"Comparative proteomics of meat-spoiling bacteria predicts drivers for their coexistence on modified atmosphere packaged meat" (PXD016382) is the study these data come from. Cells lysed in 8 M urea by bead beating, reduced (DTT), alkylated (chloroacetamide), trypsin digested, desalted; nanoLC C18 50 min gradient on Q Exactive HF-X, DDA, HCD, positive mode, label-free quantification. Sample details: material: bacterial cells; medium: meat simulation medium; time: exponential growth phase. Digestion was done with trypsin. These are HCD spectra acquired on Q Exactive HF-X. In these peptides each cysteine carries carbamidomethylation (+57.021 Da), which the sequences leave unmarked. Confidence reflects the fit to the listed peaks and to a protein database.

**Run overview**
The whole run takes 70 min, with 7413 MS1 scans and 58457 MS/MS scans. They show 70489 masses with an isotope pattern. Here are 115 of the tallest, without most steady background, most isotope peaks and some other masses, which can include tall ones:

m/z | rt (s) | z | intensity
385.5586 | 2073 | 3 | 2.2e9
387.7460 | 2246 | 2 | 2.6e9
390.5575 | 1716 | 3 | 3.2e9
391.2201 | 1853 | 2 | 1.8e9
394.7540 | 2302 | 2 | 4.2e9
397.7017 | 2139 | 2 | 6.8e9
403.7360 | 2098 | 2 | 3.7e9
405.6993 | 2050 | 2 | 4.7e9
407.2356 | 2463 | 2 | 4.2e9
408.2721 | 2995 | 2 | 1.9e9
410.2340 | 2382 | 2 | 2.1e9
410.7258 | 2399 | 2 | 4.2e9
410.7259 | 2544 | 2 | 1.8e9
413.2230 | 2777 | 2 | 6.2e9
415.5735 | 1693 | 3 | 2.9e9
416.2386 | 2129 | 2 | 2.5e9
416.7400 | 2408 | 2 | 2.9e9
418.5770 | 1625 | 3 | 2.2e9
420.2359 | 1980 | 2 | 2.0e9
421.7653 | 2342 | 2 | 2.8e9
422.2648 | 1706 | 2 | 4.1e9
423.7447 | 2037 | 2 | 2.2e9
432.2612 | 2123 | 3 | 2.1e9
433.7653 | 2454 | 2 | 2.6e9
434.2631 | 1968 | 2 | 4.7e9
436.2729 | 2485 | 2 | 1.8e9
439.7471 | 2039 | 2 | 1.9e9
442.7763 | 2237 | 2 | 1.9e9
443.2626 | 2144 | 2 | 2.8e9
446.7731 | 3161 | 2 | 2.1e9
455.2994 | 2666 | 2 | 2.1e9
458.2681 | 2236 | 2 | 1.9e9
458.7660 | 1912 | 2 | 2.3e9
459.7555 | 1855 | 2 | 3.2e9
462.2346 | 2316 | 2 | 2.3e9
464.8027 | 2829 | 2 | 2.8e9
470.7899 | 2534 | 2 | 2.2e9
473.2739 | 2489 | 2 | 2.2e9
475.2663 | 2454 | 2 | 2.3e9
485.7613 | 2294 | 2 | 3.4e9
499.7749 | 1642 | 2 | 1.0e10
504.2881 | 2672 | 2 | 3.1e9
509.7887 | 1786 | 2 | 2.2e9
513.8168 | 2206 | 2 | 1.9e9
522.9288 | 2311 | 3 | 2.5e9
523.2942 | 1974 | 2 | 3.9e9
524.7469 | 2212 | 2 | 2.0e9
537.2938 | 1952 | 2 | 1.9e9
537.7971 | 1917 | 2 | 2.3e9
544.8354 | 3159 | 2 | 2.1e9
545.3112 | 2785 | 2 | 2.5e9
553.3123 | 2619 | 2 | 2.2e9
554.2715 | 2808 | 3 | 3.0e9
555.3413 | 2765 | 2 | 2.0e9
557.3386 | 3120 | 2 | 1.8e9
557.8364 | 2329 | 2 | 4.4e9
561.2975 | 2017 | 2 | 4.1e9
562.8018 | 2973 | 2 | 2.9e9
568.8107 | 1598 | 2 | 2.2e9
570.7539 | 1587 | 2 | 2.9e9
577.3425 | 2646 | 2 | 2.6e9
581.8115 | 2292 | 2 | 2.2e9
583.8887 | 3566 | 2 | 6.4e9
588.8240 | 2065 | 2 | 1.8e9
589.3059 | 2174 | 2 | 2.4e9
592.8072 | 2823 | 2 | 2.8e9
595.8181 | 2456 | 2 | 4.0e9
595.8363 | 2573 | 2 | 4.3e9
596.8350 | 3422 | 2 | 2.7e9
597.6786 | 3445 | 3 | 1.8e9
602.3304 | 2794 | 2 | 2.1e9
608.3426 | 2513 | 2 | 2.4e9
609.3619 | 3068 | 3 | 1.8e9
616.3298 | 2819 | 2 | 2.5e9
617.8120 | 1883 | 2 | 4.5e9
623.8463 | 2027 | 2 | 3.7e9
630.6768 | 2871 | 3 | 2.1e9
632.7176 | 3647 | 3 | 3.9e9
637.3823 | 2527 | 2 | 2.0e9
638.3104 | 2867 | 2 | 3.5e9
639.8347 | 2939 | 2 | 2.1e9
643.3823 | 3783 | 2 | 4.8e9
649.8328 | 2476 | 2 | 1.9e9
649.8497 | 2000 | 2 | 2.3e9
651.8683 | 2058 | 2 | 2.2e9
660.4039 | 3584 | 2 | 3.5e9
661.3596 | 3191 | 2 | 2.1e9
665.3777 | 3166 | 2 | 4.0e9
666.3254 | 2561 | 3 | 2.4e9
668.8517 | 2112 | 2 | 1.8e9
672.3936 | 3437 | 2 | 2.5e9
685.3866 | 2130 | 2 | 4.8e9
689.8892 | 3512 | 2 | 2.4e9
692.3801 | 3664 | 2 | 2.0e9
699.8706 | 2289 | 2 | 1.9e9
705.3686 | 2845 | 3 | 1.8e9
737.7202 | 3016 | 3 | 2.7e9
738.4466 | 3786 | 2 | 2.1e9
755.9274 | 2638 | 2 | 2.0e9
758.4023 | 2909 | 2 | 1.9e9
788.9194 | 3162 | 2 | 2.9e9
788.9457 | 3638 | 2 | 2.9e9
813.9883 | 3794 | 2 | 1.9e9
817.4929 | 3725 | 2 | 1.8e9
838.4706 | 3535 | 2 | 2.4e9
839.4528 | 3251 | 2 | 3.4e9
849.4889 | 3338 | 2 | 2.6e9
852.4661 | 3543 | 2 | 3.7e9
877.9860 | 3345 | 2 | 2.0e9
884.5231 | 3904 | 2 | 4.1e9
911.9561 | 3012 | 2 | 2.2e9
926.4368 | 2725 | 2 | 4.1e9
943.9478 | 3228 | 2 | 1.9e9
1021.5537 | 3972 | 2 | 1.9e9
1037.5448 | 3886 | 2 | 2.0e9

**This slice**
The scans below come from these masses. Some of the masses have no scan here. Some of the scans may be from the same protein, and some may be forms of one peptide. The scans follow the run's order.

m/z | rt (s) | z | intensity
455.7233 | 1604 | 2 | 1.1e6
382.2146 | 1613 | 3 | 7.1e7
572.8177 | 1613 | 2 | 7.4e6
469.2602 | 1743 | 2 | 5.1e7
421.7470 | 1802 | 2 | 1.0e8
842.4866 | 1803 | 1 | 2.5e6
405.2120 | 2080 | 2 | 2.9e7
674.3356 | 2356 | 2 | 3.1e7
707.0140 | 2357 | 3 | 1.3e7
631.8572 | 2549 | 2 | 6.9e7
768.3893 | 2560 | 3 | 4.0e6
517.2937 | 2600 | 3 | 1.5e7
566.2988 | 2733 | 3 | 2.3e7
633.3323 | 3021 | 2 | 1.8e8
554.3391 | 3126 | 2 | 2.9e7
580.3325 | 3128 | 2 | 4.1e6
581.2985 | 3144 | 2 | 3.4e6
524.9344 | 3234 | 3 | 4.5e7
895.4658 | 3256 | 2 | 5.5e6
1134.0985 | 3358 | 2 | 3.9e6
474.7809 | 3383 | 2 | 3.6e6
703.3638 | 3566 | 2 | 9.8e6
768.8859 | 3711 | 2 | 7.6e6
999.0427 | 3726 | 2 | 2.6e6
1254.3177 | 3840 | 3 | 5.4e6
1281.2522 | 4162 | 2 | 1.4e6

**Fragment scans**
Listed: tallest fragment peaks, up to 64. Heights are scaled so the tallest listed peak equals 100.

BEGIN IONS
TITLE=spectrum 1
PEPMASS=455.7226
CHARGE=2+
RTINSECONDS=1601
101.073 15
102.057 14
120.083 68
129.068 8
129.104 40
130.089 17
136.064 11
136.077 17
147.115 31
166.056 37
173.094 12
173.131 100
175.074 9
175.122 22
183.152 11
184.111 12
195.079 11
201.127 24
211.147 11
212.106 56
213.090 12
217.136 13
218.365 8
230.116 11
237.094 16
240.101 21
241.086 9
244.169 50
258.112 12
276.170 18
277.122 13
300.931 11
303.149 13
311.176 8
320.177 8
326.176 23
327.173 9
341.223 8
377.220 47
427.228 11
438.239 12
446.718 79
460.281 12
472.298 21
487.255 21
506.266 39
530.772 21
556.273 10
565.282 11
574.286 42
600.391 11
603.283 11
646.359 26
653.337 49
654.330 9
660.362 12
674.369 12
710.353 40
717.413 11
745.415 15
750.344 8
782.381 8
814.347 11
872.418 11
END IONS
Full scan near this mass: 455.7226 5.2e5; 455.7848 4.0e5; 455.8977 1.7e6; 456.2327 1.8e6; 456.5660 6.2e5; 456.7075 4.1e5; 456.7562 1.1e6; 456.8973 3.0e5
Fragment ions: {"175.122": "y1 +R", "276.170": "y2 +T", "377.220": "y3 +T", "506.266": "y4 +E", "653.337": "y5 +F", "327.173": "y5 2+", "782.381": "y6 +E", "258.112": "b2 +QE", "240.101": "b2-H2O", "241.086": "b2-NH3", "101.073": "a1", "230.116": "a2", "446.718": "p-H2O 2+", "102.057": "imm(E)", "120.083": "imm(F)"}
Best match: QEFETTR
Chance of being right: 0.99
Also possible: none found
From: Amidohydrolase (CNY62_06760, A0A1D2LSW8)

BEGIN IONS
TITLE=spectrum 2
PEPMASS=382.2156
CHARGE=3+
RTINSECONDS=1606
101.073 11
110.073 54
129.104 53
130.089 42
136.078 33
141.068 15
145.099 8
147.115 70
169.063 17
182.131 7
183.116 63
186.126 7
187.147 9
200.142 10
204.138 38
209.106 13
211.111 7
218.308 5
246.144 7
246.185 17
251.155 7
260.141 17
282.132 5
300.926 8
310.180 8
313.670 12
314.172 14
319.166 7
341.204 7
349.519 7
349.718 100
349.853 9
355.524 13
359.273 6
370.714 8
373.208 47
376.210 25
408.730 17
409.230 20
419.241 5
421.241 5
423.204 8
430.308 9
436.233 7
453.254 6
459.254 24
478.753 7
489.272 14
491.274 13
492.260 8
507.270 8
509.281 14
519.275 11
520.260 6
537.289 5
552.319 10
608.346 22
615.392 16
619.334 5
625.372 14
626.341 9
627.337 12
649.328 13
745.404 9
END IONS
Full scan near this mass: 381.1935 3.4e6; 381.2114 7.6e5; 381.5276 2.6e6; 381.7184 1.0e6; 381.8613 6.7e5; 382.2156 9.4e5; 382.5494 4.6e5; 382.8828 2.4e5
Fragment ions: {"147.115": "y1 +K", "310.180": "y2 +Y", "509.281": "y4 +QA", "608.346": "y5 +V", "745.404": "y6 +H", "373.208": "y6 2+", "408.730": "y7 2+ +A", "459.254": "y8 2+ +T", "537.289": "b5", "129.104": "y1-H2O", "130.089": "y1-NH3", "492.260": "y4-NH3", "211.111": "b2-NH3", "519.275": "b5-H2O", "520.260": "b5-NH3", "260.141": "b5-H2O 2+", "619.334": "b6-NH3", "409.230": "b8-H2O 2+", "101.073": "a1", "200.142": "a2", "376.210": "p-H2O 3+", "110.073": "imm(H)", "136.078": "imm(Y)"}
Best match: QVTAHVQAYK
Chance of being right: 0.99
Also possible: none found
From: Uroporphyrinogen decarboxylase (hemE, A0A1D2LR59)

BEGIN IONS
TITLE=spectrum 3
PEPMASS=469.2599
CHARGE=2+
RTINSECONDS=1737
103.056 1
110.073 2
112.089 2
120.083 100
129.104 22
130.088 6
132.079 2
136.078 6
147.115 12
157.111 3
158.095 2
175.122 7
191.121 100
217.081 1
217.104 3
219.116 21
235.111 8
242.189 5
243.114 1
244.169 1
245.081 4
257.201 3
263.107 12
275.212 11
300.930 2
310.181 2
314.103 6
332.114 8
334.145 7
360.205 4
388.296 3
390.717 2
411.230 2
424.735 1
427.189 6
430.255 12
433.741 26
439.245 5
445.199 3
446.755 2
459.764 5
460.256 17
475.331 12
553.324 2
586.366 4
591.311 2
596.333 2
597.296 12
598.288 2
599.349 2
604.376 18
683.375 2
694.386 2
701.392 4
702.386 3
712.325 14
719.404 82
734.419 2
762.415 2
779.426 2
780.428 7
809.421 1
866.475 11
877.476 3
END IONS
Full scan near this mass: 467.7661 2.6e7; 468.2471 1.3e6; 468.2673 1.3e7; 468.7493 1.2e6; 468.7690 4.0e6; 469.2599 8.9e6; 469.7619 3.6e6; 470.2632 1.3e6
Fragment ions: {"147.115": "y1 +K", "275.212": "y2 +K", "388.296": "y3 +L", "475.331": "y4 +S", "604.376": "y5 +E", "719.404": "y6 +D", "360.205": "y6 2+", "866.475": "y7 +F", "433.741": "y7 2+", "219.116": "b2 +AF", "334.145": "b3 +D", "129.104": "y1-H2O", "130.088": "y1-NH3", "257.201": "y2-H2O", "586.366": "y5-H2O", "701.392": "y6-H2O", "424.735": "y7-H2O 2+", "191.121": "a2", "460.256": "p-H2O 2+", "235.111": "internal FD-CO", "242.189": "internal LK", "245.081": "internal DE", "263.107": "internal FD", "314.103": "internal DES-H2O", "332.114": "internal DES", "445.199": "internal DESL", "120.083": "imm(F)"}
Best match: AFDESLKK
Chance of being right: 0.99
Also possible: none found
From: Aldo/keto reductase (CNY62_03035, A0A1D2L5Q5)

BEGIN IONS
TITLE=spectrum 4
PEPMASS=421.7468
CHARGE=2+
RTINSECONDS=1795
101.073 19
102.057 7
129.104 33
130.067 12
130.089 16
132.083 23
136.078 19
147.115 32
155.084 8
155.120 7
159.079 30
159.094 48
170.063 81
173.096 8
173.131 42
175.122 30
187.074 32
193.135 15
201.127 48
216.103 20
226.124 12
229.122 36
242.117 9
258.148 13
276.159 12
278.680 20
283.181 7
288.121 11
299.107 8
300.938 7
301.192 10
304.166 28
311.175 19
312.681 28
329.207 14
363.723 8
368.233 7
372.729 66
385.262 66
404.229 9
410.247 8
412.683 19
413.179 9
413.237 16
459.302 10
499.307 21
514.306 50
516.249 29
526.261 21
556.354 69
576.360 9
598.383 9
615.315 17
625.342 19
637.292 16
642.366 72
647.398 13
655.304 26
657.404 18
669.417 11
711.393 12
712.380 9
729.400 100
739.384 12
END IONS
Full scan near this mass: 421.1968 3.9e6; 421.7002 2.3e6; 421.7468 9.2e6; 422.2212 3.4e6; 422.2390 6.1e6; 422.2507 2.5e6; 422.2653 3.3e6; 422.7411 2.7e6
Fragment ions: {"175.122": "y1 +R", "385.262": "y3 +PL", "514.306": "y4 +E", "642.366": "y5 +Q", "729.400": "y6 +S", "201.127": "b2 +LS", "368.233": "y3-NH3", "625.342": "y5-NH3", "312.681": "y5-H2O 2+", "711.393": "y6-H2O", "712.380": "y6-NH3", "311.175": "b3-H2O", "173.131": "a2", "301.192": "a3", "413.237": "p-NH3 2+", "101.073": "imm(Q)", "102.057": "imm(E)"}
Best match: LSQEPLR
Chance of being right: 0.99
Also possible: none found
From: Aldo/keto reductase (CNY62_03035, A0A1D2L5Q5)

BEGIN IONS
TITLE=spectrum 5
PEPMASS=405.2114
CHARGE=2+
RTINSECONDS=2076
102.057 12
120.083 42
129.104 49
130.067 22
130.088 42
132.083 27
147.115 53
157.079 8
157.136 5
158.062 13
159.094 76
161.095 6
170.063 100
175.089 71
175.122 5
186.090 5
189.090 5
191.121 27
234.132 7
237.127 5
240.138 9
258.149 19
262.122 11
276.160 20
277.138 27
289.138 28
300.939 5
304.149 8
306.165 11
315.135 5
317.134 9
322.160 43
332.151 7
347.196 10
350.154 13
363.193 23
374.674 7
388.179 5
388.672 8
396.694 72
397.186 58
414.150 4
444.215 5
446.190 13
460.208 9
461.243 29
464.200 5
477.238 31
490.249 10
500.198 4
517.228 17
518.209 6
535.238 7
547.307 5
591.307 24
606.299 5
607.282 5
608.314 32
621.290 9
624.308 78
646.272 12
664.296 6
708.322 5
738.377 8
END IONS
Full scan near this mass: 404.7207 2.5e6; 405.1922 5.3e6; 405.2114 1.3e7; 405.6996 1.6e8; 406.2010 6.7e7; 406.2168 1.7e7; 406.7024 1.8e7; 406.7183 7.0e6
Relative to scan 3, the neutral mass is about 128.10 Da lighter. The peaks in common include scan 3's y1. Shifted by that mass: scan 3's y6 to 591.307 (y5 here), y7 to 738.377 (y6 here).
Fragment ions: {"147.115": "y1 +K", "591.307": "y5", "738.377": "y6 +F", "130.088": "y1-NH3", "191.121": "a2", "396.694": "p-NH3 2+", "120.083": "imm(F)"}
Best match: AFDESLK
Chance of being right: 0.90
Also possible: none found
From: Aldo/keto reductase (CNY62_03035, A0A1D2L5Q5)

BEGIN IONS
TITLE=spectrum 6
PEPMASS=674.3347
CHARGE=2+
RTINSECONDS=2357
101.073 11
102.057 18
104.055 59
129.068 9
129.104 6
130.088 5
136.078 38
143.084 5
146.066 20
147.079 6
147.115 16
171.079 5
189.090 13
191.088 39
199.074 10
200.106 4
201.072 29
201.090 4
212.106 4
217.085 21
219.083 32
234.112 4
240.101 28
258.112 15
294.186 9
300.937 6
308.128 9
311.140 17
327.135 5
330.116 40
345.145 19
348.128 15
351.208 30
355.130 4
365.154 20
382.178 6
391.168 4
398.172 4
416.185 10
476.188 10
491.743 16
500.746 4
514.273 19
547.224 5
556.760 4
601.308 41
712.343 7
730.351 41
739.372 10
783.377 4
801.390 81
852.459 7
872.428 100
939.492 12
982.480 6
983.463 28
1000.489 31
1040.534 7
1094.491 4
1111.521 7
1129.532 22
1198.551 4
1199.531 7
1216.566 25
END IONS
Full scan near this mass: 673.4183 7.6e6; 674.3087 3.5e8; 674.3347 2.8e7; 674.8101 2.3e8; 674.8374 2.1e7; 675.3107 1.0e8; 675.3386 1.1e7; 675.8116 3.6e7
Fragment ions: {"147.115": "y1 +K", "739.372": "y7", "852.459": "y8 +I", "939.492": "y9 +S", "1040.534": "y10 +T", "308.128": "b3 +SGY", "129.104": "y1-H2O", "130.088": "y1-NH3", "391.168": "b4-H2O", "136.078": "imm(Y)"}
Best match: SGYTSIDTAAAYK
Chance of being right: 0.90
Also possible: none found
From: Aldo/keto reductase (CNY62_03035, A0A1D2L5Q5)
Likely co-fragmented peptide: MSEQAAESYGFK (2+, m/z 674.31): b2 219.083, y2 294.186, b3 348.128, y3 351.208, b4 476.188, y4 514.273, b5 547.224, y5 601.308, y6 730.351, y7 801.390, y8 872.428, y9 1000.489, y10 1129.532, y11 1216.566

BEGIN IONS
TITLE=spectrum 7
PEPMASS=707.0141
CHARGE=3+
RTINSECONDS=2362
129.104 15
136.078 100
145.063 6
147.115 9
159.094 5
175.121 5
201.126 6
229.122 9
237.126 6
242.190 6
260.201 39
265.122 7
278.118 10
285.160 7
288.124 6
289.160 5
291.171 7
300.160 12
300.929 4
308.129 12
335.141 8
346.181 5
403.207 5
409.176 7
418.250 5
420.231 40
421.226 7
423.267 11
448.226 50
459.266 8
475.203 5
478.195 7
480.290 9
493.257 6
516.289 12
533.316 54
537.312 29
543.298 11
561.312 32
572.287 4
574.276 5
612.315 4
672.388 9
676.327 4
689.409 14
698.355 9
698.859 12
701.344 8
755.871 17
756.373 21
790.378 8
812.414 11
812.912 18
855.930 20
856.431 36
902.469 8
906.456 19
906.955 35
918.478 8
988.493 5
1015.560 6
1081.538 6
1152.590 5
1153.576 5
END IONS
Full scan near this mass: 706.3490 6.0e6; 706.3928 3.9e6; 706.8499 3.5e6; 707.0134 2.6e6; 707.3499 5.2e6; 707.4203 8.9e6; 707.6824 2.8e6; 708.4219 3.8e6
Fragment ions: {"175.121": "y1 +R", "418.250": "y4 +SVG", "790.378": "y7 +NEE", "918.478": "y8 +K", "1081.538": "y9 +Y", "1152.590": "y10 +A", "612.315": "y11 2+ +A", "698.355": "y13 2+ +TA", "755.871": "y14 2+ +D", "812.414": "y15 2+ +I", "855.930": "y16 2+ +S", "906.456": "y17 2+ +T", "145.063": "b2 +SG", "308.129": "b3 +Y", "409.176": "b4 +T", "478.195": "b5-H2O", "701.344": "p-NH3 3+", "288.124": "internal DTA", "136.078": "imm(Y)", "698.859": "y13 2+ M+1", "756.373": "y14 2+ M+1", "812.912": "y15 2+ M+1", "856.431": "y16 2+ M+1", "906.955": "y17 2+ M+1"}
Best match: SGYTSIDTAAAYKNEESVGR
Chance of being right: 0.99
Also possible: none found
From: Aldo/keto reductase (CNY62_03035, A0A1D2L5Q5)

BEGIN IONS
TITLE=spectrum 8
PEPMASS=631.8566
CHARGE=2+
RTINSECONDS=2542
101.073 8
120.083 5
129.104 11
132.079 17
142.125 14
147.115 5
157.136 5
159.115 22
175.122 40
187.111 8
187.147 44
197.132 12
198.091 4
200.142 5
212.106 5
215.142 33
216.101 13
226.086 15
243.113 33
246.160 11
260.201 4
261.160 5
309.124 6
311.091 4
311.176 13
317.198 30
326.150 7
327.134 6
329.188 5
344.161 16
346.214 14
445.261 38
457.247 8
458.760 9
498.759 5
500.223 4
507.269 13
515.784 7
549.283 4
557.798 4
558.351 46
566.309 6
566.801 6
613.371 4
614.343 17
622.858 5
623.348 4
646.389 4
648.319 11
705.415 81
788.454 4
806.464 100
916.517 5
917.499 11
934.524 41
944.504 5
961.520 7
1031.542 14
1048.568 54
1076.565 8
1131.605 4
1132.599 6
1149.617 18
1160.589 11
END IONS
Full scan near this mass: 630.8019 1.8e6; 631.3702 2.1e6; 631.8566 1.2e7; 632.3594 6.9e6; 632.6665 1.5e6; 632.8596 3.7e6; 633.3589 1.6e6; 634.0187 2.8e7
Fragment ions: {"175.122": "y1 +R", "246.160": "y2 +A", "317.198": "y3 +A", "445.261": "y4 +Q", "705.415": "y6 +FL", "806.464": "y7 +T", "934.524": "y8 +Q", "1048.568": "y9 +N", "1149.617": "y10 +T", "215.142": "b2 +IT", "329.188": "b3 +N", "457.247": "b4 +Q", "788.454": "y7-H2O", "916.517": "y8-H2O", "917.499": "y8-NH3", "458.760": "y8-H2O 2+", "1031.542": "y9-NH3", "515.784": "y9-H2O 2+", "1131.605": "y10-H2O", "1132.599": "y10-NH3", "566.309": "y10-H2O 2+", "566.801": "y10-NH3 2+", "197.132": "b2-H2O", "311.176": "b3-H2O", "187.147": "a2", "623.348": "p-NH3 2+", "198.091": "internal TN-H2O", "216.101": "internal TN", "243.113": "internal NQ", "326.150": "internal TNQ-H2O", "344.161": "internal TNQ", "101.073": "imm(Q)", "120.083": "imm(F)"}
Best match: ITNQTFLQAAR
Chance of being right: 0.99
Also possible: none found
From: Uroporphyrinogen decarboxylase (hemE, A0A1D2LR59)

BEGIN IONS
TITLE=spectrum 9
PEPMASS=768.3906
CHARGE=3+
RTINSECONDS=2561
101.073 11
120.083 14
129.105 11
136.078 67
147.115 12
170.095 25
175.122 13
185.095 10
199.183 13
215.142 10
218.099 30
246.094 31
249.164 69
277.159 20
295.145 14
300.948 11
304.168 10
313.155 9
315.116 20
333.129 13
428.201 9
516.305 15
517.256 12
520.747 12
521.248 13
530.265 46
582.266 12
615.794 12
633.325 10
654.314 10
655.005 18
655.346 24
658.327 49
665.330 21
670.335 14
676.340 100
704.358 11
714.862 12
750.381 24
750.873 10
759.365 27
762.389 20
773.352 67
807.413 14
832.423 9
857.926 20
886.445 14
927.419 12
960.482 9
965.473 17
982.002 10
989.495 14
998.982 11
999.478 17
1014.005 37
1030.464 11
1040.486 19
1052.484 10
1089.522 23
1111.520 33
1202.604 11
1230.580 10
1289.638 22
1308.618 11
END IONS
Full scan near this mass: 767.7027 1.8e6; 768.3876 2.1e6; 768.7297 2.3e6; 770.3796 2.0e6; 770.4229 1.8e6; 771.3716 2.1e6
Fragment ions: {"175.122": "y1 +R", "517.256": "y5", "654.314": "y6 +H", "1030.464": "y9 +TQM(+15.99)", "1230.580": "y11 +SI", "615.794": "y11 2+", "665.330": "y12 2+ +V", "714.862": "y13 2+ +V", "750.381": "y14 2+ +A", "807.413": "y15 2+ +N", "857.926": "y16 2+ +T", "965.473": "y18 2+ +SQ", "1014.005": "y19 2+ +P", "676.340": "y19 3+", "277.159": "b2 +YL", "633.325": "y12-CH4SO 2+", "982.002": "y19-CH4SO 2+", "999.478": "b19-NH3 2+", "249.164": "a2", "762.389": "p-H2O 3+", "295.145": "internal PSQ-H2O", "313.155": "internal PSQ", "101.073": "imm(Q)", "136.078": "imm(Y)"}
Best match: YLPSQTNAVVSITQM(+15.99)HGGNNR
Chance of being right: 0.99
Also possible: none found
From: Amidohydrolase (CNY62_06760, A0A1D2LSW8)
Likely co-fragmented peptide: NMSIEQQAEEVEK (2+, m/z 767.87): y1 147.115, b2 246.094, b3 333.129, y6 704.358, y8 960.482, y9 1089.522, y10 1202.604, y11 1289.638

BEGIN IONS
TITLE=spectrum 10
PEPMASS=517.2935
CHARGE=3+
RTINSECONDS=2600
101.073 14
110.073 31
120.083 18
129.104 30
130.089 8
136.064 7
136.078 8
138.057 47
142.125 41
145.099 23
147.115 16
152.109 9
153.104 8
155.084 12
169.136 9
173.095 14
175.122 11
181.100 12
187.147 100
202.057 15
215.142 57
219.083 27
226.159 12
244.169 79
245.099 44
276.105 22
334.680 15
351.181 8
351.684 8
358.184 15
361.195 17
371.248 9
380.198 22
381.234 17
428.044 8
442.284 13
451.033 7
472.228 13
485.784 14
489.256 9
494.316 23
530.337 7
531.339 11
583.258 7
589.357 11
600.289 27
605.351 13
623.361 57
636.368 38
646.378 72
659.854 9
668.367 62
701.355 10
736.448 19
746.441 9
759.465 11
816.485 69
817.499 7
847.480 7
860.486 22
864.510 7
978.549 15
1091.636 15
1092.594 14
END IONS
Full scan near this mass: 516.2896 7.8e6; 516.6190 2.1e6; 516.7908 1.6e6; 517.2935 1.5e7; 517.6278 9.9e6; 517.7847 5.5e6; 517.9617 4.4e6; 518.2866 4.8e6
Fragment ions: {"147.115": "y1 +K", "244.169": "y2 +P", "381.234": "y3 +H", "494.316": "y4 +L", "623.361": "y5 +E", "736.448": "y6 +I", "864.510": "y7 +Q", "978.549": "y8 +N", "1091.636": "y9 +I", "668.367": "y11 2+ +PM(+15.99)", "215.142": "b2 +IT", "129.104": "y1-H2O", "130.089": "y1-NH3", "226.159": "y2-H2O", "605.351": "y5-H2O", "847.480": "y7-NH3", "636.368": "y11-CH4SO 2+", "659.854": "y11-NH3 2+", "187.147": "a2", "358.184": "internal PM(+15.99)I", "380.198": "internal ELH", "472.228": "internal PM(+15.99)IN", "600.289": "internal PM(+15.99)INQ", "101.073": "imm(Q)", "110.073": "imm(H)"}
Best match: ITPM(+15.99)INQIELHPK
Chance of being right: 0.99
Also possible: none found
From: Aldo/keto reductase (CNY62_03035, A0A1D2L5Q5)

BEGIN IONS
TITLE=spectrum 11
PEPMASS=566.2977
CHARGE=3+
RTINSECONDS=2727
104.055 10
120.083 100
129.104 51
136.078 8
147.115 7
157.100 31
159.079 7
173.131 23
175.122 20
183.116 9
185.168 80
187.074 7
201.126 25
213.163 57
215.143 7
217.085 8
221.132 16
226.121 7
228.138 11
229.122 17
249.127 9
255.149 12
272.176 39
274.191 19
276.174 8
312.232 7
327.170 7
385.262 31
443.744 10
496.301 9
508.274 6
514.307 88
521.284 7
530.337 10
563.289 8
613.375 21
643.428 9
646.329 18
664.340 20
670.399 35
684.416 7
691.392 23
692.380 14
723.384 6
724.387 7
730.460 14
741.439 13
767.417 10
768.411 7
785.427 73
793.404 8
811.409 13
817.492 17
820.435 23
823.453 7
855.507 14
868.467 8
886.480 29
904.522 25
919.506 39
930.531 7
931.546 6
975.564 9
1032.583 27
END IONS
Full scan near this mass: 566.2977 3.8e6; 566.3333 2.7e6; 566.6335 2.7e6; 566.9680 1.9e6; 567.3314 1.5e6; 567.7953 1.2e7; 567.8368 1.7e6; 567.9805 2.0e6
Fragment ions: {"175.122": "y1 +R", "272.176": "y2 +P", "385.262": "y3 +I", "514.307": "y4 +E", "613.375": "y5 +V", "670.399": "y6 +G", "785.427": "y7 +N(+0.98)", "886.480": "y8 +T", "443.744": "y8 2+", "276.174": "b2 +FK", "563.289": "b5 +DTA", "664.340": "b6 +T", "811.409": "b7 +F", "255.149": "y2-NH3", "496.301": "y4-H2O", "767.417": "y7-H2O", "868.467": "y8-H2O", "508.274": "y9-H2O 2+", "646.329": "b6-H2O", "793.404": "b7-H2O", "129.104": "internal GV-CO", "157.100": "internal GV", "201.126": "internal VE-CO", "217.085": "internal DT", "221.132": "internal TF-CO", "229.122": "internal VE", "249.127": "internal TF", "120.083": "imm(F)"}
Best match: FKDTATFTN(+0.98)GVEIPR
Chance of being right: 0.98
Also possible: none found
From: Aldo/keto reductase (CNY62_03035, A0A1D2L5Q5)

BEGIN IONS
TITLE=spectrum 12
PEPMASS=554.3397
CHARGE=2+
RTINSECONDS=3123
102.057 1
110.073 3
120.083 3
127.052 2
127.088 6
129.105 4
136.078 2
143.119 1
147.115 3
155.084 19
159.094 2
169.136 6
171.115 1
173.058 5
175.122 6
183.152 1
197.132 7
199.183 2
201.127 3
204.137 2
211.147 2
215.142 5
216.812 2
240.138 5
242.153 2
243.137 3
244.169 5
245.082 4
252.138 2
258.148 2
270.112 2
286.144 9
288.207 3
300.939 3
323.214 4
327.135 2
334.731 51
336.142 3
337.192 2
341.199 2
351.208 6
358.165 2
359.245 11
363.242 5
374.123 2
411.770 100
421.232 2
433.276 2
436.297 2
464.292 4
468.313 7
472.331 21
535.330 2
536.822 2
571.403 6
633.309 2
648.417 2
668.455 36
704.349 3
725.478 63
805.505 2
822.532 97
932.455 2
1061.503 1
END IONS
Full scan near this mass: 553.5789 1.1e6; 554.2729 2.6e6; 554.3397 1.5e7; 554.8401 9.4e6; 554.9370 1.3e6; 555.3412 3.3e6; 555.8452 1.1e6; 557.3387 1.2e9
Fragment ions: {"175.122": "y1 +R", "288.207": "y2 +L", "359.245": "y3 +A", "472.331": "y4 +I", "571.403": "y5 +V", "668.455": "y6 +P", "334.731": "y6 2+", "725.478": "y7 +G", "363.242": "y7 2+", "822.532": "y8 +P", "411.770": "y8 2+", "468.313": "y9 2+ +L", "173.058": "b2 +GD", "286.144": "b3 +L", "805.505": "y8-NH3", "258.148": "a3", "127.088": "internal PG-CO", "155.084": "internal PG", "169.136": "internal PV-CO", "183.152": "internal LP-CO", "197.132": "internal PV", "211.147": "internal LP", "252.138": "internal PGP", "351.208": "internal PGPV", "464.292": "internal PGPVI", "535.330": "internal PGPVIA"}
Best match: GDLPGPVIALR
Chance of being right: 0.99
Also possible: none found
From: Amidohydrolase (CNY62_06760, A0A1D2LSW8)
Likely co-fragmented peptide: IEDELEDLAEYHGK (3+, m/z 554.27): y1 147.115, y2 204.137, b2 243.137, y3 341.199, b3 358.165, y5 633.309, y6 704.349, y8 932.455, y9 1061.503

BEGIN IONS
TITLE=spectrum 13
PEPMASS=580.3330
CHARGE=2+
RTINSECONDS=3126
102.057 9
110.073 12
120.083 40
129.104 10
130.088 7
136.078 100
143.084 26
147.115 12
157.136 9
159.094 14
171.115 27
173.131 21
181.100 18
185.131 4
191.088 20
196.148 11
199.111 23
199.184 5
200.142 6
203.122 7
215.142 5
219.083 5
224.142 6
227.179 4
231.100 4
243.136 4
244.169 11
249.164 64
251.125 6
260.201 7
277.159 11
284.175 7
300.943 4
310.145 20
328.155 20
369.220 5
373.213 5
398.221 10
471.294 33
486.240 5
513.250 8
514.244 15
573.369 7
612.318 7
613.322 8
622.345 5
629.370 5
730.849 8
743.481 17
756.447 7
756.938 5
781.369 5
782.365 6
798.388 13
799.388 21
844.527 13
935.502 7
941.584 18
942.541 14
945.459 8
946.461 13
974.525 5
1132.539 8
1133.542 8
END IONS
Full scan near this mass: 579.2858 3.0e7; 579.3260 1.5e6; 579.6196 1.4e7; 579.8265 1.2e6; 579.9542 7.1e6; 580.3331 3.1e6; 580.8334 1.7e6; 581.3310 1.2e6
Fragment ions: {"147.115": "y1 +K", "260.201": "y2 +I", "573.369": "y5 +IAE", "743.481": "y7 +GI", "844.527": "y8 +T", "941.584": "y9 +P", "471.294": "y9 2+", "219.083": "b2 +SM", "129.104": "y1-H2O", "130.088": "y1-NH3", "191.088": "a2", "102.057": "imm(E)"}
Best match: SMPTGIIAEIK
Chance of being right: 0.85
Also possible: none found
From: Amidohydrolase (CNY62_06760, A0A1D2LSW8)

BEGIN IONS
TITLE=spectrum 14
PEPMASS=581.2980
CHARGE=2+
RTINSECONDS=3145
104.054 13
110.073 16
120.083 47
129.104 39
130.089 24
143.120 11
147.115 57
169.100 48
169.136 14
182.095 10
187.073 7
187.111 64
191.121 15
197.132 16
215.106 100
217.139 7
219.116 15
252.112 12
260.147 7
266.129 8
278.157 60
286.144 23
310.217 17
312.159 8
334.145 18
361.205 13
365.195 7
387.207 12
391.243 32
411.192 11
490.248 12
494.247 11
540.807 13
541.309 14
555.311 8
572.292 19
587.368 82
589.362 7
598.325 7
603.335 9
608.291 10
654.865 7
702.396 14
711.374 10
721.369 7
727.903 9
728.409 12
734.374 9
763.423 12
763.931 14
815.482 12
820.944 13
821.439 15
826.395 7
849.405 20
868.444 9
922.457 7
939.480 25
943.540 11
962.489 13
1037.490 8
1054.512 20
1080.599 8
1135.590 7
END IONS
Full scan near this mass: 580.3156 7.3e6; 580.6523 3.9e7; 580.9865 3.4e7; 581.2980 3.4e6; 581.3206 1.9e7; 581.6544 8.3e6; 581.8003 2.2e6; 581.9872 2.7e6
Fragment ions: {"361.205": "y2 +WR", "490.248": "y3 +E", "603.335": "y4 +I", "734.374": "y5 +M", "849.405": "y6 +D", "962.489": "y7 +I", "182.095": "b2-H2O", "411.192": "b4-NH3", "572.292": "p-H2O 2+", "104.054": "imm(M)"}
Best match: QAIDMIEWR
Chance of being right: 0.90
Also possible: none found
From: 3-dehydroquinate dehydratase (aroD, A0A1D2KP01)
Likely co-fragmented peptide: VDAFLNHQIDPVLMK (3+, m/z 580.65): y1 147.115, b2 215.106, y2 278.157, b3 286.144, y3 391.243, y5 587.368, y6 702.396, y7 815.482, y8 943.540, y9 1080.599

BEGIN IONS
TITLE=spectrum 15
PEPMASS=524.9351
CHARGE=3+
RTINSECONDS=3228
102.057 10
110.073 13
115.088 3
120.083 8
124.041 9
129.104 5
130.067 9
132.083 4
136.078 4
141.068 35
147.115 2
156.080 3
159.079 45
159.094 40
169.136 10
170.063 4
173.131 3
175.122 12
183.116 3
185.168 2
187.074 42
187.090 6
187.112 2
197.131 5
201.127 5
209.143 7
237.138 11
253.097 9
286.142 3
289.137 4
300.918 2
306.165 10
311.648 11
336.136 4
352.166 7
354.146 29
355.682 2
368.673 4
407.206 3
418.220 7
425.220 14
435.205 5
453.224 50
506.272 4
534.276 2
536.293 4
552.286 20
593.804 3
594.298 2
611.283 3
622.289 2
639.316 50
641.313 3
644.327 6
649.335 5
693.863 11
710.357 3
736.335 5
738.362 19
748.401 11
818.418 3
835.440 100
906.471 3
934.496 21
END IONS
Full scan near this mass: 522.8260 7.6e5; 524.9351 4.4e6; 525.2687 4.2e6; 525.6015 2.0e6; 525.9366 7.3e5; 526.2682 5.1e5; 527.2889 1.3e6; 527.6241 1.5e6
Fragment ions: {"175.122": "y1 +R", "306.165": "y2 +M", "639.316": "y4 +WF", "835.440": "y6 +PV", "418.220": "y6 2+", "934.496": "y7 +V", "536.293": "y8 2+ +H", "593.804": "y9 2+ +D", "644.327": "y10 2+ +T", "693.863": "y11 2+ +V", "187.074": "b2 +GE", "286.142": "b3 +V", "738.362": "b7", "289.137": "y2-NH3", "622.289": "y4-NH3", "311.648": "y4-NH3 2+", "818.418": "y6-NH3", "159.079": "a2", "710.357": "a7", "169.136": "internal VP-CO", "173.131": "internal VT-CO", "183.116": "internal VT-H2O", "197.131": "internal VP", "201.127": "internal VT", "209.143": "internal HV-CO", "237.138": "internal HV", "253.097": "internal DH", "336.136": "internal TDH-H2O", "352.166": "internal DHV", "354.146": "internal TDH", "102.057": "imm(E)", "110.073": "imm(H)", "120.083": "imm(F)", "159.094": "imm(W)"}
Best match: GEVTDHVPVWFMR
Chance of being right: 0.99
Also possible: none found
From: Uroporphyrinogen decarboxylase (hemE, A0A1D2LR59)

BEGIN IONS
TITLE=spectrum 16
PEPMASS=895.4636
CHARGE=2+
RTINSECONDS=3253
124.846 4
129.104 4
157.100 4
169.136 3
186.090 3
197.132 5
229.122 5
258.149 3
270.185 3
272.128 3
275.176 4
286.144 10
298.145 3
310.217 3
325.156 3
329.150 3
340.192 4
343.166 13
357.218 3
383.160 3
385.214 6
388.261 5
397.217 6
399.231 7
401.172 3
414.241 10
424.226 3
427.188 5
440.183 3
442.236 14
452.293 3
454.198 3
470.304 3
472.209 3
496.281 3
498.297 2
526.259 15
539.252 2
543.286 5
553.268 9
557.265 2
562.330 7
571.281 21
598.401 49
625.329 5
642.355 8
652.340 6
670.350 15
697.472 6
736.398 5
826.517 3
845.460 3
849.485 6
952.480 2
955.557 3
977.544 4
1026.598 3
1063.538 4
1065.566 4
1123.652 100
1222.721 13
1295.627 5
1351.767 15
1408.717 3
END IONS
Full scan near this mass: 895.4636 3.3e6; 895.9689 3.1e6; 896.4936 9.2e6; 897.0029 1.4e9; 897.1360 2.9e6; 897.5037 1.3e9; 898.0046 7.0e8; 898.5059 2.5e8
Fragment ions: {"845.460": "y8", "1063.538": "y10 +SM", "1295.627": "y12 +TM", "1408.717": "y13 +I", "186.090": "b2 +GQ"}
Best match: GQPVITMSMGELGQVSR
Chance of being right: 0.90
Also possible: none found
From: 3-dehydroquinate dehydratase (aroD, A0A1D2KP01)

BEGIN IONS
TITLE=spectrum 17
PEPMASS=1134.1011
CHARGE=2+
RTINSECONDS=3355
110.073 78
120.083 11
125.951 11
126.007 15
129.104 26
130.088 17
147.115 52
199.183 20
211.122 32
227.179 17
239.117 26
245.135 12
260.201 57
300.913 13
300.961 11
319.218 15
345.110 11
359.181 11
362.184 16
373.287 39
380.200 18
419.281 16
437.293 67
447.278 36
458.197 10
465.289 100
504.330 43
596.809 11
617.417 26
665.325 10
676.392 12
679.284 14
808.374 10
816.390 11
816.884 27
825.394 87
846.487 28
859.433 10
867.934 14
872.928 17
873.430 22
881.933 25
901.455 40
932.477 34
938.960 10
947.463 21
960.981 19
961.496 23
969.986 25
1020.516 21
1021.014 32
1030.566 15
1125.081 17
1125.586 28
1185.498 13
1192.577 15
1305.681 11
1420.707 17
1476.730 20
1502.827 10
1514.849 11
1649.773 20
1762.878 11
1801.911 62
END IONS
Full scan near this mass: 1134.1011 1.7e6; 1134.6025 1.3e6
Fragment ions: nothing assigned
Best match: no confident match

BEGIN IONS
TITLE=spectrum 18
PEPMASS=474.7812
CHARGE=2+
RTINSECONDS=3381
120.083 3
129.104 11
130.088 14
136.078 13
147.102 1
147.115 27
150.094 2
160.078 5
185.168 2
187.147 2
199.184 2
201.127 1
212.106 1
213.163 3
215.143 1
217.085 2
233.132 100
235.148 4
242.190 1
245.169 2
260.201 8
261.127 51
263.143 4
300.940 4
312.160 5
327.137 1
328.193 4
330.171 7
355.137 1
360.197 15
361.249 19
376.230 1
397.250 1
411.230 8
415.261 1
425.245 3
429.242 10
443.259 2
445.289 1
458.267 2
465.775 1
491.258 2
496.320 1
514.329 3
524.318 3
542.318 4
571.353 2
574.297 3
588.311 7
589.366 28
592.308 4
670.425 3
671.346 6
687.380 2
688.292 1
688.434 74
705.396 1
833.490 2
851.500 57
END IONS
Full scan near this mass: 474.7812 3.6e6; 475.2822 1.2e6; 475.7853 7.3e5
Fragment ions: {"147.115": "y1 +K", "260.201": "y2 +I", "361.249": "y3 +T", "589.366": "y5 +LD", "688.434": "y6 +V", "851.500": "y7 +Y", "261.127": "b2 +PY", "360.197": "b3 +V", "588.311": "b5 +LD", "129.104": "y1-H2O", "130.088": "y1-NH3", "242.190": "y2-H2O", "458.267": "y4-H2O", "571.353": "y5-H2O", "670.425": "y6-H2O", "833.490": "y7-H2O", "671.346": "b6-H2O", "233.132": "a2", "465.775": "p-H2O 2+", "185.168": "internal VL-CO", "187.147": "internal TI-CO", "213.163": "internal VL", "215.143": "internal TI", "217.085": "internal DT", "235.148": "internal YV-CO", "263.143": "internal YV", "312.160": "internal LDT-H2O", "328.193": "internal VLD", "330.171": "internal LDT", "376.230": "internal YVL", "429.242": "internal VLDT", "443.259": "internal LDTI", "491.258": "internal YVLD", "136.078": "imm(Y)"}
Best match: PYVLDTIK
Chance of being right: 0.99
Also possible: none found
From: Uroporphyrinogen decarboxylase (hemE, A0A1D2LR59)

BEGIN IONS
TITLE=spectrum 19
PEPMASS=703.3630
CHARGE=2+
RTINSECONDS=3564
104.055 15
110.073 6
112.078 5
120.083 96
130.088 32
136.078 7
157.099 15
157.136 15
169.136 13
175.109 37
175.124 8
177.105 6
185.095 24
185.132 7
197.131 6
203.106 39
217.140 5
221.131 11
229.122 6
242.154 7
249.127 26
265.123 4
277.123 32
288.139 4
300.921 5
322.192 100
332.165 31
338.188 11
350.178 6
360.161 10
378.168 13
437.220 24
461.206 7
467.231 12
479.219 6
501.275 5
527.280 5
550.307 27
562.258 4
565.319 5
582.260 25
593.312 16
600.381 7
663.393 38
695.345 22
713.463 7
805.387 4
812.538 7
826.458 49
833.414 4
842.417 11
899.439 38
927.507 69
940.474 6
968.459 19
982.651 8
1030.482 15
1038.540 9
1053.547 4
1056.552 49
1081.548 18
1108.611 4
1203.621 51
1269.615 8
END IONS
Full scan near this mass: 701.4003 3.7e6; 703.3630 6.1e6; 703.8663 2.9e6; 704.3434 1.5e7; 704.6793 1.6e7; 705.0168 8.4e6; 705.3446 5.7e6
Fragment ions: {"175.124": "y1 +R", "322.192": "y2 +F", "437.220": "y3 +D", "550.307": "y4 +I", "663.393": "y5 +L", "826.458": "y6 +Y", "927.507": "y7 +T", "1056.552": "y8 +E", "1203.621": "y9 +F", "203.106": "b2 +TT", "350.178": "b3 +F", "479.219": "b4 +E", "1038.540": "y8-H2O", "593.312": "y9-H2O 2+", "185.095": "b2-H2O", "332.165": "b3-H2O", "461.206": "b4-H2O", "562.258": "b5-H2O", "175.109": "a2", "221.131": "internal TF-CO", "249.127": "internal TF", "265.123": "internal TY", "277.123": "internal FE", "120.083": "imm(F)", "136.078": "imm(Y)"}
Best match: TTFETYLIDFR
Chance of being right: 0.99
Also possible: none found
From: Amidohydrolase (CNY62_06760, A0A1D2LSW8)
Likely co-fragmented peptide: IDQVHPDYLMGFIDEYR (3+, m/z 704.35): b2 229.122, y2 338.188, y3 467.231, y4 582.260, y5 695.345, y6 842.417, y7 899.439, b8 968.459, y8 1030.482, b9 1081.548, b11 1269.615

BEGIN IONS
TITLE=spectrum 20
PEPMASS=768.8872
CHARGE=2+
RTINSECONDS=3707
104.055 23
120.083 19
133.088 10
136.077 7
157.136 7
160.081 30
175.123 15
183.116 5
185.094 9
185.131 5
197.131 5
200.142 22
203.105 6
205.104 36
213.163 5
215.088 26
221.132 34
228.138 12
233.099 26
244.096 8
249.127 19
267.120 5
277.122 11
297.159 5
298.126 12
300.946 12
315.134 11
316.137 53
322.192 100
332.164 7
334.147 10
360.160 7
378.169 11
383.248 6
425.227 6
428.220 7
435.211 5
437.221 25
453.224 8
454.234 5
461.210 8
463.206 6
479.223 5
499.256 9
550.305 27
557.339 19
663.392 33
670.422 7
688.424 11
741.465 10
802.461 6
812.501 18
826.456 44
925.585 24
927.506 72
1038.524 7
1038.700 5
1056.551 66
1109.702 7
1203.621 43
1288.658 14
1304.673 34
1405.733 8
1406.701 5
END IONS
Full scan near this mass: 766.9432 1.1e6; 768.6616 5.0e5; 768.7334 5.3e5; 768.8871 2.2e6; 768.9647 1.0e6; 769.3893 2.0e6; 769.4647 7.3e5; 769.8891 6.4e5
Relative to scan 19, the neutral mass is about 131.05 Da heavier. Recurring here: that scan's y2, y3, y4, y5, y6, y7, y8 and y9. Shifted by that mass: scan 19's b2 to 334.147 (b3 here).
Fragment ions: {"175.123": "y1 +R", "322.192": "y2 +F", "437.221": "y3 +D", "550.305": "y4 +I", "663.392": "y5 +L", "826.456": "y6 +Y", "927.506": "y7 +T", "1056.551": "y8 +E", "1203.621": "y9 +F", "1304.673": "y10 +T", "233.099": "b2 +MT", "334.147": "b3 +T", "215.088": "b2-H2O", "316.137": "b3-H2O", "463.206": "b4-H2O", "205.104": "a2", "185.094": "internal TT-H2O", "203.105": "internal TT", "221.132": "internal TF-CO", "249.127": "internal TF", "277.122": "internal FE", "360.160": "internal TFE-H2O", "378.169": "internal TFE", "479.223": "internal TTFE", "104.055": "imm(M)", "120.083": "imm(F)", "136.077": "imm(Y)"}
Best match: MTTFETYLIDFR
Chance of being right: 0.99
Also possible: none found
From: Amidohydrolase (CNY62_06760, A0A1D2LSW8)
Likely co-fragmented peptide: ALNEAIIAALPELAK (2+, m/z 768.96): b2 185.131, b4 428.220, b5 499.256, y5 557.339, y6 670.422, y7 741.465, y8 812.501, y9 925.585, y11 1109.702

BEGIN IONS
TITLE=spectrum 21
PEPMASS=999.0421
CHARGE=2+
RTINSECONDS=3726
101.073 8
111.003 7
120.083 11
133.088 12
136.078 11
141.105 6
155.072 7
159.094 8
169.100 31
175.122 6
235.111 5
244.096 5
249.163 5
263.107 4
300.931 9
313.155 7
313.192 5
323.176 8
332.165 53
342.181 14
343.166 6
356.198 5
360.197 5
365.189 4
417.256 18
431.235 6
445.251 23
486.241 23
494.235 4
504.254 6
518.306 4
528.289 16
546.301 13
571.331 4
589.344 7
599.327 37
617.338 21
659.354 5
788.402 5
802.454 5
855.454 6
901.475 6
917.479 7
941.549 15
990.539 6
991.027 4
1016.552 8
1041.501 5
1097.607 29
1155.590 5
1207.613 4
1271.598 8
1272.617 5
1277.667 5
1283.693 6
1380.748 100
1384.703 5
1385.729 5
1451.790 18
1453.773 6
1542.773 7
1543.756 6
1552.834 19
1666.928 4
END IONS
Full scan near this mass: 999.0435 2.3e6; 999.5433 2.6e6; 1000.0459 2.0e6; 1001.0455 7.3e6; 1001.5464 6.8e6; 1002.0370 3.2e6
Fragment ions: {"175.122": "y1 +R", "659.354": "y5", "788.402": "y6 +E", "1097.607": "y9 +PVL", "1283.693": "y10 +W", "1380.748": "y11 +P", "1451.790": "y12 +A", "1552.834": "y13 +T", "169.100": "b2 +PA", "332.165": "b3 +Y", "445.251": "b4 +L", "546.301": "b5 +T", "617.338": "b6 +A", "528.289": "b5-H2O", "599.327": "b6-H2O", "141.105": "a2", "417.256": "a4", "518.306": "a5", "589.344": "a6", "235.111": "internal AY", "101.073": "imm(Q)", "136.078": "imm(Y)", "159.094": "imm(W)"}
Best match: PAYLTAPWPVLEQELNR
Chance of being right: 0.99
Also possible: none found
From: Uroporphyrinogen decarboxylase (hemE, A0A1D2LR59)

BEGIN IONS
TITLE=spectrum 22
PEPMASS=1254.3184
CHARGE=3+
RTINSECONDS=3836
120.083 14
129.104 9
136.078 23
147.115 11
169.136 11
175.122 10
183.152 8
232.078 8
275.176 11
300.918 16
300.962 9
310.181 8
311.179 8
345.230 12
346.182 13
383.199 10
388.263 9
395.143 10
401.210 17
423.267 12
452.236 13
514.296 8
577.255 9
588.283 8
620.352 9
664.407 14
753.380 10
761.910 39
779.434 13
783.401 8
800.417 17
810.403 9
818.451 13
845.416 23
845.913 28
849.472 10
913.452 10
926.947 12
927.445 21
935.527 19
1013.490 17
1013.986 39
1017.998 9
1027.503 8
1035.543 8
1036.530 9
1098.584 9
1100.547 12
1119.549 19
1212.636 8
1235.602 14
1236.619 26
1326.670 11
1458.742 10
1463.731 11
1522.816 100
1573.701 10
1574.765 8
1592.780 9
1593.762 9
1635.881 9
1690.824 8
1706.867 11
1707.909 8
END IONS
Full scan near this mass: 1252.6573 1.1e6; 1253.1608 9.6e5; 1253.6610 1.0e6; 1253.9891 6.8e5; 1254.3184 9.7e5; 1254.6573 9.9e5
Fragment ions: {"147.115": "y1 +K", "310.181": "y2 +Y", "423.267": "y3 +L", "664.407": "y6 +AAV", "779.434": "y7 +D", "935.527": "y9 +GV", "1098.584": "y10 +Y", "1212.636": "y11 +N", "1326.670": "y12 +N", "1522.816": "y14 +PV", "761.910": "y14 2+", "1635.881": "y15 +L", "818.451": "y15 2+", "1035.543": "y19 2+", "753.380": "b6", "1119.549": "b9 +THQ", "1458.742": "b12 +PEL", "845.416": "b14 2+ +CA", "926.947": "b15 2+ +Y", "129.104": "y1-H2O", "346.182": "b3-H2O", "1017.998": "b17-H2O 2+", "1574.765": "b28-H2O 2+", "232.078": "internal CA", "395.143": "internal CAY", "588.283": "internal PVNNY", "120.083": "imm(F)", "136.078": "imm(Y)", "845.913": "b14 2+ M+1", "927.445": "b15 2+ M+1"}
Best match: YSLFEITHQPELCAYVTALPVNNYGVDAAVLYK isolated at M+2
Chance of being right: 0.99
Also possible: none found
From: Uroporphyrinogen decarboxylase (hemE, A0A1D2LR59)

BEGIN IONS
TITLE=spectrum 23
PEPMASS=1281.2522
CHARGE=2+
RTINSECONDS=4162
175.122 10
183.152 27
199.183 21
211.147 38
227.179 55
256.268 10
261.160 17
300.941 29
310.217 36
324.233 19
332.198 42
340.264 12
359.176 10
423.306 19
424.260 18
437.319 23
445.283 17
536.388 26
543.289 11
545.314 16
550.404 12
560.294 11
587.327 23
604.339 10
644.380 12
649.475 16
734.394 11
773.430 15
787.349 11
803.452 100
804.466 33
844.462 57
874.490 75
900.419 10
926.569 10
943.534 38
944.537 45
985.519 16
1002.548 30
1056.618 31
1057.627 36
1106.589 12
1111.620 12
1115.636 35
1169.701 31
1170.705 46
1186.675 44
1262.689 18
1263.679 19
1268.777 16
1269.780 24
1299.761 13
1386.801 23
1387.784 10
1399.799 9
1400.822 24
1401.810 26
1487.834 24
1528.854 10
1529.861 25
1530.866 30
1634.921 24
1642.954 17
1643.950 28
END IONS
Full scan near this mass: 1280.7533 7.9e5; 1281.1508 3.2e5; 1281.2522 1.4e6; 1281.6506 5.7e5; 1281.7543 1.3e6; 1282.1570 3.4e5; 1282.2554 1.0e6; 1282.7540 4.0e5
Fragment ions: {"261.160": "y2 +NK", "332.198": "y3 +A", "445.283": "y4 +I", "803.452": "y7 +PNF", "874.490": "y8 +A", "1002.548": "y9 +Q", "1115.636": "y10 +L", "1186.675": "y11 +A", "1299.761": "y12 +L", "1386.801": "y13 +S", "1487.834": "y14 +T", "1634.921": "y15 +F", "227.179": "b2 +IL", "340.264": "b3 +L", "437.319": "b4 +P", "550.404": "b5 +I", "649.475": "b6 +V", "985.519": "y9-NH3", "1056.618": "b9-NH3", "199.183": "a2", "183.152": "internal LP-CO", "211.147": "internal LP", "310.217": "internal PIV", "324.233": "internal LLP", "359.176": "internal PNF", "423.306": "internal LPIV", "424.260": "internal PIVN", "587.327": "internal PIVNY", "734.394": "internal PIVNYF", "1057.627": "b9-NH3 M+1"}
Best match: ILLPIVNYFTSLALQAPNFIANK isolated at M+1
Chance of being right: 0.95
Also possible: none found
From: Amidohydrolase (CNY62_06760, A0A1D2LSW8)

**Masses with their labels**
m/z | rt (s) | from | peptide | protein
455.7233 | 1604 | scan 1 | QEFETTR | Amidohydrolase (A0A1D2LSW8)
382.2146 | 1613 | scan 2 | QVTAHVQAYK | hemE
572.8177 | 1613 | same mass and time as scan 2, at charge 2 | QVTAHVQAYK | hemE
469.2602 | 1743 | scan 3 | AFDESLKK | Aldo/keto reductase (A0A1D2L5Q5)
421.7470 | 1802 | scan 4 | LSQEPLR | Aldo/keto reductase (A0A1D2L5Q5)
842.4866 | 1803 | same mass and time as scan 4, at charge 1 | LSQEPLR | Aldo/keto reductase (A0A1D2L5Q5)
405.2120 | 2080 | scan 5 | AFDESLK | Aldo/keto reductase (A0A1D2L5Q5)
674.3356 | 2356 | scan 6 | SGYTSIDTAAAYK | Aldo/keto reductase (A0A1D2L5Q5)
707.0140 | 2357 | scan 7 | SGYTSIDTAAAYKNEESVGR | Aldo/keto reductase (A0A1D2L5Q5)
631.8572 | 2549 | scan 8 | ITNQTFLQAAR | hemE
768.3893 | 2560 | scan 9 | YLPSQTNAVVSITQM(+15.99)HGGNNR | Amidohydrolase (A0A1D2LSW8)
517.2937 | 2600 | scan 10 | ITPM(+15.99)INQIELHPK | Aldo/keto reductase (A0A1D2L5Q5)
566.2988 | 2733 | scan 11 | FKDTATFTN(+0.98)GVEIPR | Aldo/keto reductase (A0A1D2L5Q5)
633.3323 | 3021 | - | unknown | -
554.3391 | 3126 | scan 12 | GDLPGPVIALR | Amidohydrolase (A0A1D2LSW8)
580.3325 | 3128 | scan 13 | SMPTGIIAEIK | Amidohydrolase (A0A1D2LSW8)
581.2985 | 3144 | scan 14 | QAIDMIEWR | aroD
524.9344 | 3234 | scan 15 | GEVTDHVPVWFMR | hemE
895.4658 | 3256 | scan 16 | GQPVITMSMGELGQVSR | aroD
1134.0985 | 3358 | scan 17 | unknown | -
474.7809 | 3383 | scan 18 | PYVLDTIK | hemE
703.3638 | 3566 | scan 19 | TTFETYLIDFR | Amidohydrolase (A0A1D2LSW8)
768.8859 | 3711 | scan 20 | MTTFETYLIDFR | Amidohydrolase (A0A1D2LSW8)
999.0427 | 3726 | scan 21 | PAYLTAPWPVLEQELNR | hemE
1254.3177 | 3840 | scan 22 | YSLFEITHQPELCAYVTALPVNNYGVDAAVLYK isolated at M+2 | hemE
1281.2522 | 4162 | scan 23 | ILLPIVNYFTSLALQAPNFIANK isolated at M+1 | Amidohydrolase (A0A1D2LSW8)

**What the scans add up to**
- Scans 1, 9, 12, 13, 19, 20 and 23: 7 peptides of Amidohydrolase (CNY62_06760, A0A1D2LSW8). These scans cover residues 1-12, 24-30, 47-68, 217-237 and 358-380 of its 380 residues.
- Scans 2, 8, 15, 18, 21 and 22: 6 peptides of Uroporphyrinogen decarboxylase (hemE, A0A1D2LR59). These scans cover residues 7-30, 46-78, 124-131, 290-306 and 336-345 of its 349 residues.
- Scans 3, 4, 5, 6, 7, 10 and 11: 7 peptides of Aldo/keto reductase (CNY62_03035, A0A1D2L5Q5). These scans cover residues 3-17, 41-60, 91-98 and 155-174 of its 274 residues.
- Scans 14 and 16: 2 peptides of 3-dehydroquinate dehydratase (aroD, A0A1D2KP01). These scans cover residues 43-51 and 200-216 of its 250 residues.